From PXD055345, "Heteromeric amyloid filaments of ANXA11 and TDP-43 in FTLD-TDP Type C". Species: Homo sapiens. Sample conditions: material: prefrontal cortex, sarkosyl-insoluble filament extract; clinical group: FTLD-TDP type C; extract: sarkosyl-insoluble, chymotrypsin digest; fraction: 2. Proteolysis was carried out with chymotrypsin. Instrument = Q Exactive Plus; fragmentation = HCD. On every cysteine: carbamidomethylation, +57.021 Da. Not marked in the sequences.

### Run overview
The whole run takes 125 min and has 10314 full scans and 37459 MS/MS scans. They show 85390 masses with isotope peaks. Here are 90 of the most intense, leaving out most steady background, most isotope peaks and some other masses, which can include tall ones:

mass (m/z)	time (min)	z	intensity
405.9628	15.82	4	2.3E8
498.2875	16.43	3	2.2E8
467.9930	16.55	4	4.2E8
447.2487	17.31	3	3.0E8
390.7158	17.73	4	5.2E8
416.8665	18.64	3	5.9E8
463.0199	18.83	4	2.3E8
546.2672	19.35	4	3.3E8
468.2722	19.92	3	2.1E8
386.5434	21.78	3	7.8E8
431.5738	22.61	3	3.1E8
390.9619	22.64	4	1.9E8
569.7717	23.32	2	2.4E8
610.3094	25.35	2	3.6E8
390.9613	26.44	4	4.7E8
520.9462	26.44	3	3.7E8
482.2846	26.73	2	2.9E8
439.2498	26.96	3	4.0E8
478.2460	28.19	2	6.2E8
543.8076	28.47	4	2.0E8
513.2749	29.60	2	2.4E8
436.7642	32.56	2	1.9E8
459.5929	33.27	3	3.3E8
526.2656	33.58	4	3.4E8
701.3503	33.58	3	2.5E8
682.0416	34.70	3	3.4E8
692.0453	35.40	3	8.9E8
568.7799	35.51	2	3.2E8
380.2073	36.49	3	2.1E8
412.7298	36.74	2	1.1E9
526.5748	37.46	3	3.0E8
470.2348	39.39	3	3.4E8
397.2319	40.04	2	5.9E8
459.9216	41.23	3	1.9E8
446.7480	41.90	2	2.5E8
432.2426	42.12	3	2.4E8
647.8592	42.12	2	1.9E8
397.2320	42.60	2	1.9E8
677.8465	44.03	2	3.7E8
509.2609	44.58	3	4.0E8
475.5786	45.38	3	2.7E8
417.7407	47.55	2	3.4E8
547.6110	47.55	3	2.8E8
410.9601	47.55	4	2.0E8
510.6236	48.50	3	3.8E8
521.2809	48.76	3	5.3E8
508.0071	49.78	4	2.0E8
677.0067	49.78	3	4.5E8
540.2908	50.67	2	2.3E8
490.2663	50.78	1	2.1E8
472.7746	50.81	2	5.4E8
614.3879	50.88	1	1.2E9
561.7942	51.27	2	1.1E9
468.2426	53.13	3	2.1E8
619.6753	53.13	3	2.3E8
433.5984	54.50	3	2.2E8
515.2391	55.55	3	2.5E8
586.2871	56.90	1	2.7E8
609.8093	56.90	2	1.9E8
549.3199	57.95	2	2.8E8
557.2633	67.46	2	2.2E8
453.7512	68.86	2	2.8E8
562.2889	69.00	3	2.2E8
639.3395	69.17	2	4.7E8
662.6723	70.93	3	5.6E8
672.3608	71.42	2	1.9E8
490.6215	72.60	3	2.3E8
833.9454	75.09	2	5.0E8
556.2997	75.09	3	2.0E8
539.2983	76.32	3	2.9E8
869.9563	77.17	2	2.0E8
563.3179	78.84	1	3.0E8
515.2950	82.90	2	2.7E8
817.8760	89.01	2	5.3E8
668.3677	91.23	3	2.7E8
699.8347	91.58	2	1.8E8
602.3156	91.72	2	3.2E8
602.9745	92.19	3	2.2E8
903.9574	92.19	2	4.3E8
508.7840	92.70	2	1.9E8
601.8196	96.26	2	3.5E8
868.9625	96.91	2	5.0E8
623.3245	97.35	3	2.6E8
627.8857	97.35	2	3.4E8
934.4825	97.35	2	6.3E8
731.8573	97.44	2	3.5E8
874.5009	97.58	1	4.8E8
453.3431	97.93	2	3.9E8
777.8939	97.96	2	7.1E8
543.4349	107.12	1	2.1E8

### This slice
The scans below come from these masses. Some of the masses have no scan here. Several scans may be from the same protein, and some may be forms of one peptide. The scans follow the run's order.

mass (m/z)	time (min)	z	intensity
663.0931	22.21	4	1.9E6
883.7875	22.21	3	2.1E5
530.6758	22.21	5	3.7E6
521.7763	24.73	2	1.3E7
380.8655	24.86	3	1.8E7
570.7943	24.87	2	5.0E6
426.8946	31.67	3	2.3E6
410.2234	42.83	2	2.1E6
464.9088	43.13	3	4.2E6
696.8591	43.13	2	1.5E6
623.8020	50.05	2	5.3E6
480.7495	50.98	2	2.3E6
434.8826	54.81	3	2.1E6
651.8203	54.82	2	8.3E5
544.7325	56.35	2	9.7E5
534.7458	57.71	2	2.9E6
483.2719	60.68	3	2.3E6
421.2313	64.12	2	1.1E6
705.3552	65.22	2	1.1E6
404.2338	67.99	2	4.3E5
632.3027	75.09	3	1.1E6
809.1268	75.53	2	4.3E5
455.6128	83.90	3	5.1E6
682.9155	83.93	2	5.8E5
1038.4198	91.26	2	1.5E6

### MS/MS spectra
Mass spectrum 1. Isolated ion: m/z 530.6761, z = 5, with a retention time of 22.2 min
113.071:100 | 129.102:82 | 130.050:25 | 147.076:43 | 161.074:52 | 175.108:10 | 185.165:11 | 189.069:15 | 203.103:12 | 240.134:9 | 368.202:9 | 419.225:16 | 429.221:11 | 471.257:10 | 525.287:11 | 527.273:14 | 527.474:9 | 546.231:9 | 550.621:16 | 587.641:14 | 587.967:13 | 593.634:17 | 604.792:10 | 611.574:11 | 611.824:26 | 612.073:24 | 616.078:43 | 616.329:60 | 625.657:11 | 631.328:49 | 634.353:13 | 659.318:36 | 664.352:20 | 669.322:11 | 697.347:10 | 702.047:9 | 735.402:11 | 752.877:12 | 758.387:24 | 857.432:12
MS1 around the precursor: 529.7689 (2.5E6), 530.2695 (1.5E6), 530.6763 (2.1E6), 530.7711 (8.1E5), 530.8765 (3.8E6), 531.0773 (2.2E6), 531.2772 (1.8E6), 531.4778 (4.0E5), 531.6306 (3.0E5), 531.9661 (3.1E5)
Top hit: GMNDKIVIEKQGKGTADETSKSGKQ [firm]
Labelled peaks:
113.071:100 ? | 129.102:82 ? | 130.050:25 y1-NH3 | 147.076:43 y1 | 161.074:52 a2 | 175.108:10 ? | 185.165:11 ? | 189.069:15 b2 | 203.103:12 ? | 240.134:9 ? | 368.202:9 y7++ | 419.225:16 y4 | 429.221:11 ? | 471.257:10 int NDKI | 525.287:11 ? | 527.273:14 precursor-NH3^5 | 527.474:9 precursor-NH3^5 M+1 | 546.231:9 b5 | 550.621:16 y16+++ | 587.641:14 ? | 587.967:13 ? | 593.634:17 y17+++ | 604.792:10 y12++ | 611.574:11 ? | 611.824:26 ? | 612.073:24 ? | 616.078:43 ? | 616.329:60 ? | 625.657:11 ? | 631.328:49 y18+++ | 634.353:13 y6 | 659.318:36 b6 | 664.352:20 y19+++ | 669.322:11 ? | 697.347:10 y14++ | 702.047:9 y20+++ | 735.402:11 y7 | 752.877:12 ? | 758.387:24 b7 | 857.432:12 ?

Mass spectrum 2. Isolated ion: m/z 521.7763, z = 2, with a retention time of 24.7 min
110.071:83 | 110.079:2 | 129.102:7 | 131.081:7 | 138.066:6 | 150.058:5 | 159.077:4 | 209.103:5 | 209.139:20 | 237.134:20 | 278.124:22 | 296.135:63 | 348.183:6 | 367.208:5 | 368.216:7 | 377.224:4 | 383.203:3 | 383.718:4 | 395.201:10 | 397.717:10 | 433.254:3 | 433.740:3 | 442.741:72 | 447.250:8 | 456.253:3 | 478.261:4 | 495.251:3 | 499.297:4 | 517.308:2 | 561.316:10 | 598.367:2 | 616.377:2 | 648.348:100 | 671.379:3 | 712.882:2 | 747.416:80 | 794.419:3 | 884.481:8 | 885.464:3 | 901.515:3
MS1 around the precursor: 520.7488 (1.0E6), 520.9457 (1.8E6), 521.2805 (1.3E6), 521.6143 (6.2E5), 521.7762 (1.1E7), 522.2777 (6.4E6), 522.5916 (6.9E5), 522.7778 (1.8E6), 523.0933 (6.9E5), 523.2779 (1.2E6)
Top hit: SAHVSGRVVM [firm]
Labelled peaks:
110.071:83 Imm-H | 110.079:2 ? | 129.102:7 ? | 131.081:7 a2 | 138.066:6 ? | 150.058:5 y1 | 159.077:4 b2 | 209.103:5 int AH | 209.139:20 int HV-CO | 237.134:20 int HV | 278.124:22 b3-H2O | 296.135:63 b3 | 348.183:6 b7++ | 367.208:5 a4 | 368.216:7 ? | 377.224:4 ? | 383.203:3 ? | 383.718:4 ? | 395.201:10 b4 | 397.717:10 b8++ | 433.254:3 ? | 433.740:3 y8-H2O++ | 442.741:72 y8++ | 447.250:8 b9++ | 456.253:3 ? | 478.261:4 y9++ | 495.251:3 ? | 499.297:4 ? | 517.308:2 ? | 561.316:10 y5 | 598.367:2 ? | 616.377:2 ? | 648.348:100 y6 | 671.379:3 ? | 712.882:2 ? | 747.416:80 y7 | 794.419:3 b8 | 884.481:8 y8 | 885.464:3 ? | 901.515:3 ?

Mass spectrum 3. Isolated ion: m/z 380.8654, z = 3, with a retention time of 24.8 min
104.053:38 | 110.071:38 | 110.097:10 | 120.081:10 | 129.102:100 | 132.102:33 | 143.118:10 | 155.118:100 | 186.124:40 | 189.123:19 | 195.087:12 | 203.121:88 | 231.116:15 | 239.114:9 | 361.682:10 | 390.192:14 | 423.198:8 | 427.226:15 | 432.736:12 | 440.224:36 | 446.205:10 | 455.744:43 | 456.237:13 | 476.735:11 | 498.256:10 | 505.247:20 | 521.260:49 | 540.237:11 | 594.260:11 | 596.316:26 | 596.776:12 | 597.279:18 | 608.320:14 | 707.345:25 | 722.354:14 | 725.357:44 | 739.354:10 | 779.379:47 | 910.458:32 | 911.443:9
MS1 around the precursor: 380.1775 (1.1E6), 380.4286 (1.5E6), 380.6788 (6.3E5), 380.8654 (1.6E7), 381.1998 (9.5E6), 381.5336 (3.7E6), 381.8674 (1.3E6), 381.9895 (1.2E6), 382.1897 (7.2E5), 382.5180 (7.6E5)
Top hit: VMGKEGVHGGGL [firm]
Labelled peaks:
104.053:38 Imm-M | 110.071:38 Imm-H | 110.097:10 ? | 120.081:10 ? | 129.102:100 ? | 132.102:33 y1 | 143.118:10 ? | 155.118:100 ? | 186.124:40 int GK | 189.123:19 y2 | 195.087:12 int HG | 203.121:88 a2 | 231.116:15 b2 | 239.114:9 ? | 361.682:10 ? | 390.192:14 ? | 423.198:8 int EGVH | 427.226:15 y9++ | 432.736:12 ? | 440.224:36 y5 | 446.205:10 int MGKE | 455.744:43 y10++ | 456.237:13 ? | 476.735:11 b10++ | 498.256:10 ? | 505.247:20 b11++ | 521.260:49 y11++ | 540.237:11 ? | 594.260:11 ? | 596.316:26 y7 | 596.776:12 ? | 597.279:18 ? | 608.320:14 ? | 707.345:25 y8-H2O | 722.354:14 ? | 725.357:44 y8 | 739.354:10 ? | 779.379:47 ? | 910.458:32 ? | 911.443:9 ?

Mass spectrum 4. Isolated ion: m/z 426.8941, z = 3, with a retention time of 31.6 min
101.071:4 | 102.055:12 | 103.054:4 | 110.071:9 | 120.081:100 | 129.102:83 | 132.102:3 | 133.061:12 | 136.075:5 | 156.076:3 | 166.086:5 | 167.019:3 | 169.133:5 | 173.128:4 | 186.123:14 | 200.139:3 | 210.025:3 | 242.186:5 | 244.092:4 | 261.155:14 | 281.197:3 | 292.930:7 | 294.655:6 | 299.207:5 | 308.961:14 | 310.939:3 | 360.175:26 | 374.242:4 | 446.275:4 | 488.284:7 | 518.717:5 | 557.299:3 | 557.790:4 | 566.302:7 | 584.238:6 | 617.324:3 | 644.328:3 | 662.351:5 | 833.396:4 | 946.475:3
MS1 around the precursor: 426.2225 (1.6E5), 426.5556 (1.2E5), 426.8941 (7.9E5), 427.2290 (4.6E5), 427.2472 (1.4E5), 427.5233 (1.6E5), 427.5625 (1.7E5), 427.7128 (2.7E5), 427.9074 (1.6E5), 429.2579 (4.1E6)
Top hit: FGKISEENIKN [firm]
Labelled peaks:
101.071:4 ? | 102.055:12 Imm-E | 103.054:4 ? | 110.071:9 ? | 120.081:100 Imm-F | 129.102:83 ? | 132.102:3 ? | 133.061:12 y1 | 136.075:5 ? | 156.076:3 ? | 166.086:5 ? | 167.019:3 ? | 169.133:5 ? | 173.128:4 ? | 186.123:14 int GK | 200.139:3 ? | 210.025:3 ? | 242.186:5 int KI | 244.092:4 int EN | 261.155:14 y2 | 281.197:3 ? | 292.930:7 ? | 294.655:6 ? | 299.207:5 int GKI | 308.961:14 ? | 310.939:3 ? | 360.175:26 ? | 374.242:4 y3 | 446.275:4 b4 | 488.284:7 y4 | 518.717:5 ? | 557.299:3 y10-H2O++ | 557.790:4 y10-NH3++ | 566.302:7 y10++ | 584.238:6 ? | 617.324:3 y5 | 644.328:3 ? | 662.351:5 b6 | 833.396:4 y7 | 946.475:3 y8

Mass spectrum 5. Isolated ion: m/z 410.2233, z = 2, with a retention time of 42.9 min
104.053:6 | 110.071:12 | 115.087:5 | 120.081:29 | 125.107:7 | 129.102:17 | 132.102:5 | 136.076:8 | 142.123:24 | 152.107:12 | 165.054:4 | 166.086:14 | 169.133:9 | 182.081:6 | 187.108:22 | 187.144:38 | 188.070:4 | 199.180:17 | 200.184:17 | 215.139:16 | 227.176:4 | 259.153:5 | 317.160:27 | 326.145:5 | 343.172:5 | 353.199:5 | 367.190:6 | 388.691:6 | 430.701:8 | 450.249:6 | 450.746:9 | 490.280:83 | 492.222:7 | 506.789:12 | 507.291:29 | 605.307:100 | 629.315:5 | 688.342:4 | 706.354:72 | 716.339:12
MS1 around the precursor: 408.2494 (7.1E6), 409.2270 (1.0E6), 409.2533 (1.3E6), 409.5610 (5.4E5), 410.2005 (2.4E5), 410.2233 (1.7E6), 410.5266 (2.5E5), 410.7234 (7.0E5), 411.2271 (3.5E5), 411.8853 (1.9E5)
Top hit: LTDARML [firm]
Labelled peaks:
104.053:6 Imm-M | 110.071:12 ? | 115.087:5 ? | 120.081:29 ? | 125.107:7 ? | 129.102:17 ? | 132.102:5 y1 | 136.076:8 ? | 142.123:24 ? | 152.107:12 ? | 165.054:4 ? | 166.086:14 ? | 169.133:9 ? | 182.081:6 ? | 187.108:22 ? | 187.144:38 a2 | 188.070:4 ? | 199.180:17 ? | 200.184:17 ? | 215.139:16 b2 | 227.176:4 ? | 259.153:5 ? | 317.160:27 ? | 326.145:5 ? | 343.172:5 int DAR | 353.199:5 ? | 367.190:6 ? | 388.691:6 ? | 430.701:8 ? | 450.249:6 ? | 450.746:9 ? | 490.280:83 y4 | 492.222:7 ? | 506.789:12 ? | 507.291:29 ? | 605.307:100 y5 | 629.315:5 ? | 688.342:4 b6 | 706.354:72 y6 | 716.339:12 ?

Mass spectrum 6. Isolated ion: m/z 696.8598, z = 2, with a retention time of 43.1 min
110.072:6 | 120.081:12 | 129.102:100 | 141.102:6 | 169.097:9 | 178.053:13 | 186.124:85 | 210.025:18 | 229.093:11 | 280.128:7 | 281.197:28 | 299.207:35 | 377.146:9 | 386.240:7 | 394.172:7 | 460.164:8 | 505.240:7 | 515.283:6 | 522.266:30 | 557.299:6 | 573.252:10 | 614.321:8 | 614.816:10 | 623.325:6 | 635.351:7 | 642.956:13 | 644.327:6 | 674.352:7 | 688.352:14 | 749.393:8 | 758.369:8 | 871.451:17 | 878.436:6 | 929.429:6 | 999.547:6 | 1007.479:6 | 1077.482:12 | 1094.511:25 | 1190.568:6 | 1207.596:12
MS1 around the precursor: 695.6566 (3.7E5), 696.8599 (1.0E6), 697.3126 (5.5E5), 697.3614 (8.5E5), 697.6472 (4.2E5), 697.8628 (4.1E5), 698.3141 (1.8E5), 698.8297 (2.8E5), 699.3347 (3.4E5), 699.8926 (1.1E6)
Top hit: GKISEENIKNNF [firm]
Labelled peaks:
110.072:6 ? | 120.081:12 Imm-F | 129.102:100 ? | 141.102:6 ? | 169.097:9 b2-NH3 | 178.053:13 ? | 186.124:85 b2 | 210.025:18 ? | 229.093:11 int NN | 280.128:7 y2 | 281.197:28 b3-H2O | 299.207:35 b3 | 377.146:9 y3-NH3 | 386.240:7 b4 | 394.172:7 y3 | 460.164:8 int SEEN | 505.240:7 y4-NH3 | 515.283:6 b5 | 522.266:30 y4 | 557.299:6 b10++ | 573.252:10 ? | 614.321:8 b11++ | 614.816:10 ? | 623.325:6 ? | 635.351:7 y5 | 642.956:13 ? | 644.327:6 b6 | 674.352:7 ? | 688.352:14 precursor-NH3++ | 749.393:8 y6 | 758.369:8 b7 | 871.451:17 b8 | 878.436:6 y7 | 929.429:6 ? | 999.547:6 b9 | 1007.479:6 y8 | 1077.482:12 y9-NH3 | 1094.511:25 y9 | 1190.568:6 y10-NH3 | 1207.596:12 y10

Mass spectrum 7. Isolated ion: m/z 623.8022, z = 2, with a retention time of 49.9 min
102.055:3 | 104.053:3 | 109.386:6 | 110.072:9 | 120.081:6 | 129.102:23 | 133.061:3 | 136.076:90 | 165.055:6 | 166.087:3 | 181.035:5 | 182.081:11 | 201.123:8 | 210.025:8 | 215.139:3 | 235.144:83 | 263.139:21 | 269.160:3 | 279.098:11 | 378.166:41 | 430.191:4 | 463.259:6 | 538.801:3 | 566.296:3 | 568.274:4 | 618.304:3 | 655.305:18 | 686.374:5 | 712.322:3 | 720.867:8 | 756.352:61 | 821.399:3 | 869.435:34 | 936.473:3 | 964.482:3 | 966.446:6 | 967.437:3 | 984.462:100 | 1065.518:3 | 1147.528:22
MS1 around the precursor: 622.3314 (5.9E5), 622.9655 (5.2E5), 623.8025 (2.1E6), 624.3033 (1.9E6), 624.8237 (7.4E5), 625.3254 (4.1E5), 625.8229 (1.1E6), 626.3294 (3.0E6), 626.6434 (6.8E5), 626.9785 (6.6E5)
Top hit: VYDITSRETY [firm]
Labelled peaks:
102.055:3 Imm-E | 104.053:3 ? | 109.386:6 ? | 110.072:9 ? | 120.081:6 ? | 129.102:23 ? | 133.061:3 ? | 136.076:90 Imm-Y | 165.055:6 ? | 166.087:3 ? | 181.035:5 ? | 182.081:11 y1 | 201.123:8 ? | 210.025:8 ? | 215.139:3 int IT | 235.144:83 a2 | 263.139:21 b2 | 269.160:3 ? | 279.098:11 int YD | 378.166:41 b3 | 430.191:4 ? | 463.259:6 ? | 538.801:3 ? | 566.296:3 ? | 568.274:4 y4 | 618.304:3 ? | 655.305:18 y5 | 686.374:5 ? | 712.322:3 ? | 720.867:8 ? | 756.352:61 y6 | 821.399:3 ? | 869.435:34 y7 | 936.473:3 ? | 964.482:3 ? | 966.446:6 y8-H2O | 967.437:3 y8-NH3 | 984.462:100 y8 | 1065.518:3 b9 | 1147.528:22 y9

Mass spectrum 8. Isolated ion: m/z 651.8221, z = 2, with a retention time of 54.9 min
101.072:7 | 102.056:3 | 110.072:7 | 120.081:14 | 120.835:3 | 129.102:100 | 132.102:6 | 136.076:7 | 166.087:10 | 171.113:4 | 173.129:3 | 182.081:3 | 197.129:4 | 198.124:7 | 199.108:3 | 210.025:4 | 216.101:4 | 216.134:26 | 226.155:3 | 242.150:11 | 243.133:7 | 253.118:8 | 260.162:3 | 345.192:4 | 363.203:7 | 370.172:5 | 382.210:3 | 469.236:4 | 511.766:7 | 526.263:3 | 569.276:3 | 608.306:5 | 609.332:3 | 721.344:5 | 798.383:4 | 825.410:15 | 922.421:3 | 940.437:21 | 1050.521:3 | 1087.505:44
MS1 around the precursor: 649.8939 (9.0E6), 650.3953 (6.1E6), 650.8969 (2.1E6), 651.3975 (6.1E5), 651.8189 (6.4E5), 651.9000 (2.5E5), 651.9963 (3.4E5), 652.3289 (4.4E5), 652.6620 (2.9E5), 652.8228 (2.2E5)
Top hit: SKFDSERSISF [firm]
Labelled peaks:
101.072:7 ? | 102.056:3 Imm-E | 110.072:7 ? | 120.081:14 Imm-F | 120.835:3 ? | 129.102:100 ? | 132.102:6 ? | 136.076:7 ? | 166.087:10 y1 | 171.113:4 ? | 173.129:3 ? | 182.081:3 ? | 197.129:4 ? | 198.124:7 b2-H2O | 199.108:3 b2-NH3 | 210.025:4 ? | 216.101:4 ? | 216.134:26 b2 | 226.155:3 ? | 242.150:11 ? | 243.133:7 ? | 253.118:8 y2 | 260.162:3 ? | 345.192:4 b3-H2O | 363.203:7 b3 | 370.172:5 ? | 382.210:3 ? | 469.236:4 ? | 511.766:7 ? | 526.263:3 ? | 569.276:3 b10++ | 608.306:5 y10++ | 609.332:3 y5 | 721.344:5 ? | 798.383:4 ? | 825.410:15 y7 | 922.421:3 y8-H2O | 940.437:21 y8 | 1050.521:3 b9 | 1087.505:44 y9

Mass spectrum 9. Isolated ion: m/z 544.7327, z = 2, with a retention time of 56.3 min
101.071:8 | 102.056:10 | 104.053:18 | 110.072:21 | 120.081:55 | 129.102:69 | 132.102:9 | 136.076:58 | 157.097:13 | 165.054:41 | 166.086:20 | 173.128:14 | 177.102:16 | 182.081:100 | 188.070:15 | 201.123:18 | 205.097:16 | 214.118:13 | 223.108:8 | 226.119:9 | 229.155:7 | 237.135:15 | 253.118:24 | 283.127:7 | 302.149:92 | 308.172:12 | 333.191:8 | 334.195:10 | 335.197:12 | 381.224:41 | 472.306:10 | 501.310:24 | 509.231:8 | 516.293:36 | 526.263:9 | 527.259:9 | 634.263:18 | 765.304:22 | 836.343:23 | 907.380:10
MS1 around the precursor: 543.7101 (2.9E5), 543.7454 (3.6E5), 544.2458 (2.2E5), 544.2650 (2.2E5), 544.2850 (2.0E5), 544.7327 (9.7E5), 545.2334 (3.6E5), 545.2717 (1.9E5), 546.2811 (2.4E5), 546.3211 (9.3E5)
Top hit: KMCDVMAAY [firm]
Labelled peaks:
101.071:8 ? | 102.056:10 ? | 104.053:18 Imm-M | 110.072:21 ? | 120.081:55 ? | 129.102:69 ? | 132.102:9 ? | 136.076:58 Imm-Y | 157.097:13 ? | 165.054:41 ? | 166.086:20 ? | 173.128:14 ? | 177.102:16 ? | 182.081:100 y1 | 188.070:15 ? | 201.123:18 ? | 205.097:16 ? | 214.118:13 ? | 223.108:8 ? | 226.119:9 ? | 229.155:7 ? | 237.135:15 ? | 253.118:24 y2 | 283.127:7 ? | 302.149:92 ? | 308.172:12 ? | 333.191:8 ? | 334.195:10 ? | 335.197:12 ? | 381.224:41 ? | 472.306:10 ? | 501.310:24 ? | 509.231:8 ? | 516.293:36 ? | 526.263:9 ? | 527.259:9 ? | 634.263:18 b5 | 765.304:22 b6 | 836.343:23 b7 | 907.380:10 b8

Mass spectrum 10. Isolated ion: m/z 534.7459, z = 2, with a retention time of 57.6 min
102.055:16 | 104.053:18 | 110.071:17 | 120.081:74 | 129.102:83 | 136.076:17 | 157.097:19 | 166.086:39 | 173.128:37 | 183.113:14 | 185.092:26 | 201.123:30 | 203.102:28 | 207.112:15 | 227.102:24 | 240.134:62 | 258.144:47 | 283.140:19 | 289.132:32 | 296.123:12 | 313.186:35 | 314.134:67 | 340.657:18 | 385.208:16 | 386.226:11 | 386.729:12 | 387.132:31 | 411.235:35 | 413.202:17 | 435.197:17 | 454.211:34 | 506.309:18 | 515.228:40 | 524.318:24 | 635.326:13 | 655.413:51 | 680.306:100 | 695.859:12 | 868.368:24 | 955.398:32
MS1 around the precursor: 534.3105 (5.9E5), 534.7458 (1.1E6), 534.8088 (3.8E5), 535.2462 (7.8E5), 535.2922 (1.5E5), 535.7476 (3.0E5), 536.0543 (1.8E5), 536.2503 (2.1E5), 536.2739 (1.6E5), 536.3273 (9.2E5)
Top hit: LSGMPECKF [firm]
Labelled peaks:
102.055:16 Imm-E | 104.053:18 Imm-M | 110.071:17 ? | 120.081:74 Imm-F | 129.102:83 ? | 136.076:17 ? | 157.097:19 ? | 166.086:39 y1 | 173.128:37 a2 | 183.113:14 b2-H2O | 185.092:26 ? | 201.123:30 b2 | 203.102:28 ? | 207.112:15 ? | 227.102:24 int PE | 240.134:62 b3-H2O | 258.144:47 b3 | 283.140:19 ? | 289.132:32 int CK | 296.123:12 ? | 313.186:35 ? | 314.134:67 ? | 340.657:18 y5++ | 385.208:16 ? | 386.226:11 ? | 386.729:12 ? | 387.132:31 int PEC | 411.235:35 ? | 413.202:17 ? | 435.197:17 ? | 454.211:34 y3 | 506.309:18 ? | 515.228:40 int PECK | 524.318:24 ? | 635.326:13 ? | 655.413:51 ? | 680.306:100 y5 | 695.859:12 ? | 868.368:24 y7 | 955.398:32 y8

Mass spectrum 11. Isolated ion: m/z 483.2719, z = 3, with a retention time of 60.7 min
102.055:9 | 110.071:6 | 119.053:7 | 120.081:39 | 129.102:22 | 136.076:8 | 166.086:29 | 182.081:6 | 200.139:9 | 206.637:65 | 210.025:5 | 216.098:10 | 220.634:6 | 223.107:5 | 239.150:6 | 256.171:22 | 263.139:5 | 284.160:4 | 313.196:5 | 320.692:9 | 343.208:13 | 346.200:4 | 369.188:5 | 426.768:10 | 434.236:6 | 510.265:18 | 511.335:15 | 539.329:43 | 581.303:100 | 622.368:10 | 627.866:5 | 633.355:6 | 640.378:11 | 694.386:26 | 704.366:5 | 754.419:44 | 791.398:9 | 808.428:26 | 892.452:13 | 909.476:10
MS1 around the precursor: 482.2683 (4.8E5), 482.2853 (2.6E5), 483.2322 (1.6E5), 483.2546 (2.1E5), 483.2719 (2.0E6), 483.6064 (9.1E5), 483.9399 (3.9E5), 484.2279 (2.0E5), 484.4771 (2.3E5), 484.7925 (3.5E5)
Top hit: VRSPVTNIARTSF [firm]
Labelled peaks:
102.055:9 ? | 110.071:6 ? | 119.053:7 ? | 120.081:39 b2-NH3++ | 129.102:22 ? | 136.076:8 ? | 166.086:29 y1 | 182.081:6 ? | 200.139:9 ? | 206.637:65 ? | 210.025:5 ? | 216.098:10 int TN | 220.634:6 b4++ | 223.107:5 ? | 239.150:6 b2-NH3 | 256.171:22 ? | 263.139:5 ? | 284.160:4 int SPV | 313.196:5 ? | 320.692:9 b6++ | 343.208:13 b3 | 346.200:4 ? | 369.188:5 ? | 426.768:10 ? | 434.236:6 ? | 510.265:18 y4 | 511.335:15 a5 | 539.329:43 b5 | 581.303:100 y5 | 622.368:10 b6-H2O | 627.866:5 ? | 633.355:6 b12-NH3++ | 640.378:11 b6 | 694.386:26 y6 | 704.366:5 ? | 754.419:44 b7 | 791.398:9 y7-NH3 | 808.428:26 y7 | 892.452:13 y8-NH3 | 909.476:10 y8

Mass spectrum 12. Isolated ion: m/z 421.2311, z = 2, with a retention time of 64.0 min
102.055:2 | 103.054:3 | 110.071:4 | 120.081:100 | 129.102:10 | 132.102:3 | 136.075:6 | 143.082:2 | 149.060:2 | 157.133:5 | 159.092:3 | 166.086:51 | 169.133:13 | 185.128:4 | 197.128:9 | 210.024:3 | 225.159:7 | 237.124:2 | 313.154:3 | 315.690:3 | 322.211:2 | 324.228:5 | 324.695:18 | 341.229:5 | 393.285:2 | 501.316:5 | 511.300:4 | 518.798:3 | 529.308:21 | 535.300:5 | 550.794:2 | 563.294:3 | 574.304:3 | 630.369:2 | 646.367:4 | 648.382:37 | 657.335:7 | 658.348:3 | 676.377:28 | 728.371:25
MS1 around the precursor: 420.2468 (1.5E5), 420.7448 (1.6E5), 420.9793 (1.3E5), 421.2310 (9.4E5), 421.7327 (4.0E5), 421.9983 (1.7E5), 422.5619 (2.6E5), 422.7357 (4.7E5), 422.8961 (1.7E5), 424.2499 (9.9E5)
Top hit: IARTSFF [firm]
Labelled peaks:
102.055:2 ? | 103.054:3 ? | 110.071:4 ? | 120.081:100 Imm-F | 129.102:10 ? | 132.102:3 ? | 136.075:6 ? | 143.082:2 ? | 149.060:2 ? | 157.133:5 a2 | 159.092:3 ? | 166.086:51 y1 | 169.133:13 ? | 185.128:4 b2 | 197.128:9 ? | 210.024:3 ? | 225.159:7 ? | 237.124:2 ? | 313.154:3 y2 | 315.690:3 ? | 322.211:2 ? | 324.228:5 ? | 324.695:18 ? | 341.229:5 b3 | 393.285:2 ? | 501.316:5 a5 | 511.300:4 b5-H2O | 518.798:3 ? | 529.308:21 b5 | 535.300:5 ? | 550.794:2 ? | 563.294:3 ? | 574.304:3 ? | 630.369:2 ? | 646.367:4 ? | 648.382:37 a6 | 657.335:7 y5 | 658.348:3 ? | 676.377:28 b6 | 728.371:25 y6

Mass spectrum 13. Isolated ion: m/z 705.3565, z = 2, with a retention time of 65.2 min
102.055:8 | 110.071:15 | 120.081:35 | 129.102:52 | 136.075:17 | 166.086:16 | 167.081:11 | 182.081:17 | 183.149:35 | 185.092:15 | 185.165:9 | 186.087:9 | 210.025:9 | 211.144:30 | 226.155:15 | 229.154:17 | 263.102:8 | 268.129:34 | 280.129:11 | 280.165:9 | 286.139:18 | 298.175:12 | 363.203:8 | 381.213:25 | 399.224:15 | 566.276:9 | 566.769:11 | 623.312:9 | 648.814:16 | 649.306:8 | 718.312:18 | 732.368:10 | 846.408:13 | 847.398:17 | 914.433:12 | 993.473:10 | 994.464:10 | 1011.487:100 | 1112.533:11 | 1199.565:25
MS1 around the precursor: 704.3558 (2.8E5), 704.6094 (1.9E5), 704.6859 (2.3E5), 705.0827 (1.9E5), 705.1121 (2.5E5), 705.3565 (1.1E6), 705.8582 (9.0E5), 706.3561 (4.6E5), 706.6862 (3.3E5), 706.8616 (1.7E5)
Top hit: LPSTPPVHTEANF [firm]
Labelled peaks:
102.055:8 Imm-E | 110.071:15 Imm-H | 120.081:35 Imm-F | 129.102:52 ? | 136.075:17 ? | 166.086:16 y1 | 167.081:11 int PS-H2O | 182.081:17 ? | 183.149:35 a2 | 185.092:15 int PS | 185.165:9 ? | 186.087:9 int AN | 210.025:9 ? | 211.144:30 b2 | 226.155:15 ? | 229.154:17 ? | 263.102:8 y2-NH3 | 268.129:34 int PST-H2O | 280.129:11 y2 | 280.165:9 b3-H2O | 286.139:18 int PST | 298.175:12 b3 | 363.203:8 ? | 381.213:25 b4-H2O | 399.224:15 b4 | 566.276:9 ? | 566.769:11 ? | 623.312:9 ? | 648.814:16 y12++ | 649.306:8 ? | 718.312:18 y6 | 732.368:10 ? | 846.408:13 ? | 847.398:17 ? | 914.433:12 y8 | 993.473:10 y9-H2O | 994.464:10 y9-NH3 | 1011.487:100 y9 | 1112.533:11 y10 | 1199.565:25 y11

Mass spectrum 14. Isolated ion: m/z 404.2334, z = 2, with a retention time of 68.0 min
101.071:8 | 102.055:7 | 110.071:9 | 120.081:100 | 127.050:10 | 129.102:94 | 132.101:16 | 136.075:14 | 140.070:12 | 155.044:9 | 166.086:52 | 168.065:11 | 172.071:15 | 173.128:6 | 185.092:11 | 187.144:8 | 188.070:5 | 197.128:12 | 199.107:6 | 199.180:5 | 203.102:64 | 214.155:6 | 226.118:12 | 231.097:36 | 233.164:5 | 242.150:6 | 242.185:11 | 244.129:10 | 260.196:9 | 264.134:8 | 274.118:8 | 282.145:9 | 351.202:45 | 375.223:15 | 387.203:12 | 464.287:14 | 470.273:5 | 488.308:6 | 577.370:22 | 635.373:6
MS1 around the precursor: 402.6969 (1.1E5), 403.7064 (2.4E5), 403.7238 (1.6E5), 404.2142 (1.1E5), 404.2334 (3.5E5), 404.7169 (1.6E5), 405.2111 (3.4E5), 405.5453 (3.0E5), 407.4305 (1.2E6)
Top hit: TELIKGF [firm]
Labelled peaks:
101.071:8 ? | 102.055:7 Imm-E | 110.071:9 ? | 120.081:100 Imm-F | 127.050:10 ? | 129.102:94 ? | 132.101:16 ? | 136.075:14 ? | 140.070:12 ? | 155.044:9 ? | 166.086:52 y1 | 168.065:11 ? | 172.071:15 ? | 173.128:6 ? | 185.092:11 ? | 187.144:8 ? | 188.070:5 ? | 197.128:12 ? | 199.107:6 ? | 199.180:5 ? | 203.102:64 a2 | 214.155:6 ? | 226.118:12 ? | 231.097:36 b2 | 233.164:5 ? | 242.150:6 ? | 242.185:11 int IK | 244.129:10 ? | 260.196:9 ? | 264.134:8 ? | 274.118:8 ? | 282.145:9 ? | 351.202:45 y3 | 375.223:15 ? | 387.203:12 ? | 464.287:14 y4 | 470.273:5 ? | 488.308:6 ? | 577.370:22 y5 | 635.373:6 ?

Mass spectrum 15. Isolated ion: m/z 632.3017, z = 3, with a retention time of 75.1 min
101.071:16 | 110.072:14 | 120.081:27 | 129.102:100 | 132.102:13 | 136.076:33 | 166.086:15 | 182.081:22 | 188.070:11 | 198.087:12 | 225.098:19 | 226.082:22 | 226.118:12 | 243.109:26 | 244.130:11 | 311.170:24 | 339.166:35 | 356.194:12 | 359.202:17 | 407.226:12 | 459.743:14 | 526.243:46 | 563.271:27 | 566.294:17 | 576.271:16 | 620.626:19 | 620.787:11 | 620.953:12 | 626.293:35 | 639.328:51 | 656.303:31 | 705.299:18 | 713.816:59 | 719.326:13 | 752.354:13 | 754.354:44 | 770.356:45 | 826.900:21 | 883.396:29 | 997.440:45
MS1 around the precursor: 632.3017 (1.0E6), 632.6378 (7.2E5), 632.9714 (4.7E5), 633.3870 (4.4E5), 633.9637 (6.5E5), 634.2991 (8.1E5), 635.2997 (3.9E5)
Top hit: QNLLDADKNEDLGRMY [firm]
Labelled peaks:
101.071:16 a1 | 110.072:14 ? | 120.081:27 ? | 129.102:100 ? | 132.102:13 ? | 136.076:33 Imm-Y | 166.086:15 ? | 182.081:22 y1 | 188.070:11 ? | 198.087:12 ? | 225.098:19 b2-H2O | 226.082:22 b2-NH3 | 226.118:12 ? | 243.109:26 b2 | 244.130:11 int DK | 311.170:24 ? | 339.166:35 b3-NH3 | 356.194:12 b3 | 359.202:17 ? | 407.226:12 ? | 459.743:14 ? | 526.243:46 y4 | 563.271:27 y9++ | 566.294:17 b5-H2O | 576.271:16 ? | 620.626:19 ? | 620.787:11 y10++ | 620.953:12 ? | 626.293:35 ? | 639.328:51 y5 | 656.303:31 y11++ | 705.299:18 y12-NH3++ | 713.816:59 y12++ | 719.326:13 ? | 752.354:13 b7-H2O | 754.354:44 y6 | 770.356:45 ? | 826.900:21 y14++ | 883.396:29 y7 | 997.440:45 y8

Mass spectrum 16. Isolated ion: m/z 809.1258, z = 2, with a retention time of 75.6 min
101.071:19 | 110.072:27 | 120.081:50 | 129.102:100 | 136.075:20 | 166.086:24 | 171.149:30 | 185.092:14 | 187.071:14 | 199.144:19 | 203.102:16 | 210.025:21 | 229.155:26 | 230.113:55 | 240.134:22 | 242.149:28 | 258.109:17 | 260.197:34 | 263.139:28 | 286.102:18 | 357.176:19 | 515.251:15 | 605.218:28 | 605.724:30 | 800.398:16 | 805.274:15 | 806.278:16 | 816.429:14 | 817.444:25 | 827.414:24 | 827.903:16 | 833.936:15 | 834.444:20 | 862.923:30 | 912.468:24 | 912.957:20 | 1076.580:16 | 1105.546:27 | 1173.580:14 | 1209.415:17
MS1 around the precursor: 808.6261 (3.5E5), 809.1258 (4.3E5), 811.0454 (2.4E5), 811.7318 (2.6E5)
Top hit: no peptide assigned

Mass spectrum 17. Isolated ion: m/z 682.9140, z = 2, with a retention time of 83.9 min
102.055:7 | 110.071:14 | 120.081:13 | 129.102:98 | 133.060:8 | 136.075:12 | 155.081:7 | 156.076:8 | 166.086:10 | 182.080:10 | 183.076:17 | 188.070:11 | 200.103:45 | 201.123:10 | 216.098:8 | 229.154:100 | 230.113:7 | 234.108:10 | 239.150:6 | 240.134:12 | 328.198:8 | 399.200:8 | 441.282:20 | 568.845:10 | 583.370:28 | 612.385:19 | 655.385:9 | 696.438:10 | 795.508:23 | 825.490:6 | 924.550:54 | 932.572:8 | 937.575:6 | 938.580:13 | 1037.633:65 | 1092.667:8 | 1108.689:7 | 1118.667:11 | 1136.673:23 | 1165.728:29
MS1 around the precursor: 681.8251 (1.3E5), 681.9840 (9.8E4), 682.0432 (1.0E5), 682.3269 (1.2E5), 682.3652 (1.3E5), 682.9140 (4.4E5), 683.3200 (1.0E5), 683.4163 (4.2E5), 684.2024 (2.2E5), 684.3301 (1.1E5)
Top hit: AQKIEVRIPTPL [firm]
Labelled peaks:
102.055:7 Imm-E | 110.071:14 ? | 120.081:13 ? | 129.102:98 ? | 133.060:8 ? | 136.075:12 ? | 155.081:7 ? | 156.076:8 ? | 166.086:10 ? | 182.080:10 ? | 183.076:17 b2-NH3 | 188.070:11 ? | 200.103:45 b2 | 201.123:10 ? | 216.098:8 ? | 229.154:100 y2 | 230.113:7 ? | 234.108:10 ? | 239.150:6 ? | 240.134:12 ? | 328.198:8 b3 | 399.200:8 ? | 441.282:20 b4 | 568.845:10 b10++ | 583.370:28 y10++ | 612.385:19 ? | 655.385:9 ? | 696.438:10 y6 | 795.508:23 y7 | 825.490:6 b7 | 924.550:54 y8 | 932.572:8 ? | 937.575:6 ? | 938.580:13 b8 | 1037.633:65 y9 | 1092.667:8 ? | 1108.689:7 a10 | 1118.667:11 b10-H2O | 1136.673:23 b10 | 1165.728:29 y10

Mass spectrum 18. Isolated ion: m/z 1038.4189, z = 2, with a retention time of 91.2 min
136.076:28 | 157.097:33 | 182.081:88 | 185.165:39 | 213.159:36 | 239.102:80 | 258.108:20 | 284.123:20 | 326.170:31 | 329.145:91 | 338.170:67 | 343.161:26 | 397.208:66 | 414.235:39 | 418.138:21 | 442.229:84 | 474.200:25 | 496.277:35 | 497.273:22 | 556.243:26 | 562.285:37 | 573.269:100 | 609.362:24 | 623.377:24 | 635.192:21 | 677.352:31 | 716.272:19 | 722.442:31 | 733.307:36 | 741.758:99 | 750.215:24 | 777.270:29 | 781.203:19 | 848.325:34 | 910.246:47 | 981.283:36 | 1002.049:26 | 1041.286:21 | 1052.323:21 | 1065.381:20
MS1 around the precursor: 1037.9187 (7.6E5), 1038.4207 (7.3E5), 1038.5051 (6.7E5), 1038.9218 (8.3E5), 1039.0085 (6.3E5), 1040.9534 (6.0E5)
Top hit: VDNLMCDGCCQEAAIVGY with an M+1 precursor [firm]
Labelled peaks:
136.076:28 Imm-Y | 157.097:33 int VG | 182.081:88 y1 | 185.165:39 int IV-CO | 213.159:36 int IV | 239.102:80 y2 | 258.108:20 int QE | 284.123:20 ? | 326.170:31 ? | 329.145:91 b3 | 338.170:67 y3 | 343.161:26 int DNL | 397.208:66 ? | 414.235:39 a4 | 418.138:21 int CQE | 442.229:84 b4 | 474.200:25 int DNLM | 496.277:35 ? | 497.273:22 ? | 556.243:26 b5-NH3 | 562.285:37 ? | 573.269:100 b5 | 609.362:24 ? | 623.377:24 ? | 635.192:21 ? | 677.352:31 ? | 716.272:19 b6-NH3 | 722.442:31 ? | 733.307:36 ? | 741.758:99 ? | 750.215:24 ? | 777.270:29 ? | 781.203:19 ? | 848.325:34 b7 | 910.246:47 ? | 981.283:36 ? | 1002.049:26 ? | 1041.286:21 ? | 1052.323:21 ? | 1065.381:20 b9

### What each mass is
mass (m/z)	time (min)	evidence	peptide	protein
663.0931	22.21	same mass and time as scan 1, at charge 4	GMNDKIVIEKQGKGTADETSKSGKQ	AP2M1
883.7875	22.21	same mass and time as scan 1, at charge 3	GMNDKIVIEKQGKGTADETSKSGKQ	AP2M1
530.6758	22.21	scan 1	GMNDKIVIEKQGKGTADETSKSGKQ	AP2M1
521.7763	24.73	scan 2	SAHVSGRVVM	AP2M1
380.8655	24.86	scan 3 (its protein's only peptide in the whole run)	VMGKEGVHGGGL	PFN2 (rests on one peptide)
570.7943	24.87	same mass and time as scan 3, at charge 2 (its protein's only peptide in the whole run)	VMGKEGVHGGGL	PFN2 (rests on one peptide)
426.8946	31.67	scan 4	FGKISEENIKN	AP2M1
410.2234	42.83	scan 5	LTDARML	RAB4A
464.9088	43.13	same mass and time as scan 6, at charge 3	GKISEENIKNNF	AP2M1
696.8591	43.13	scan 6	GKISEENIKNNF	AP2M1
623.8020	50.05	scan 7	VYDITSRETY	RAB4A (or a close relative)
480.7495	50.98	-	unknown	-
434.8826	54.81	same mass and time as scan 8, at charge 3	SKFDSERSISF	AP2M1
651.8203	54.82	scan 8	SKFDSERSISF	AP2M1
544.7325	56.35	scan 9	KMCDVMAAY	AP2M1
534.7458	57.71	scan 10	LSGMPECKF	AP2M1
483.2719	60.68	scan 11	VRSPVTNIARTSF	AP2M1
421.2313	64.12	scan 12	IARTSFF	AP2M1
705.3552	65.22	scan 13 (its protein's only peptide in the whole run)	LPSTPPVHTEANF	KSR2 (rests on one peptide)
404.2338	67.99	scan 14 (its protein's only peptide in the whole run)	TELIKGF	UCHL5 (rests on one peptide)
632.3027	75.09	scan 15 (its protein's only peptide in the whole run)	QNLLDADKNEDLGRMY	CUL1 (rests on one peptide)
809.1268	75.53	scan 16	unknown	-
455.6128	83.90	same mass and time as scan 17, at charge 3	AQKIEVRIPTPL	AP2M1
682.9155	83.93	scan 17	AQKIEVRIPTPL	AP2M1
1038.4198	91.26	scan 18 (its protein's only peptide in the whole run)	VDNLMCDGCCQEAAIVGY with an M+1 precursor	PFN2 (rests on one peptide)

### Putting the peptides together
- Scans 1, 2, 4, 6, 8, 9, 10, 11, 12 and 17: 10 peptides of AP-2 complex subunit mu (AP2M1, Q96CW1). These scans cover residues 43-56, 84-105, 193-202, 206-239, 255-265 and 317-328 of its 435 residues.
- Scans 3 and 18: 2 peptides of Profilin-2 (PFN2, P35080). These scans cover residues 8-25 and 113-124 of its 140 residues.
- Scans 5 and 7: 2 peptides of Ras-related protein Rab-4A (RAB4A, P20338). These scans cover residues 92-101 and 108-114 of its 218 residues. 1 of the peptides could also come from a close relative.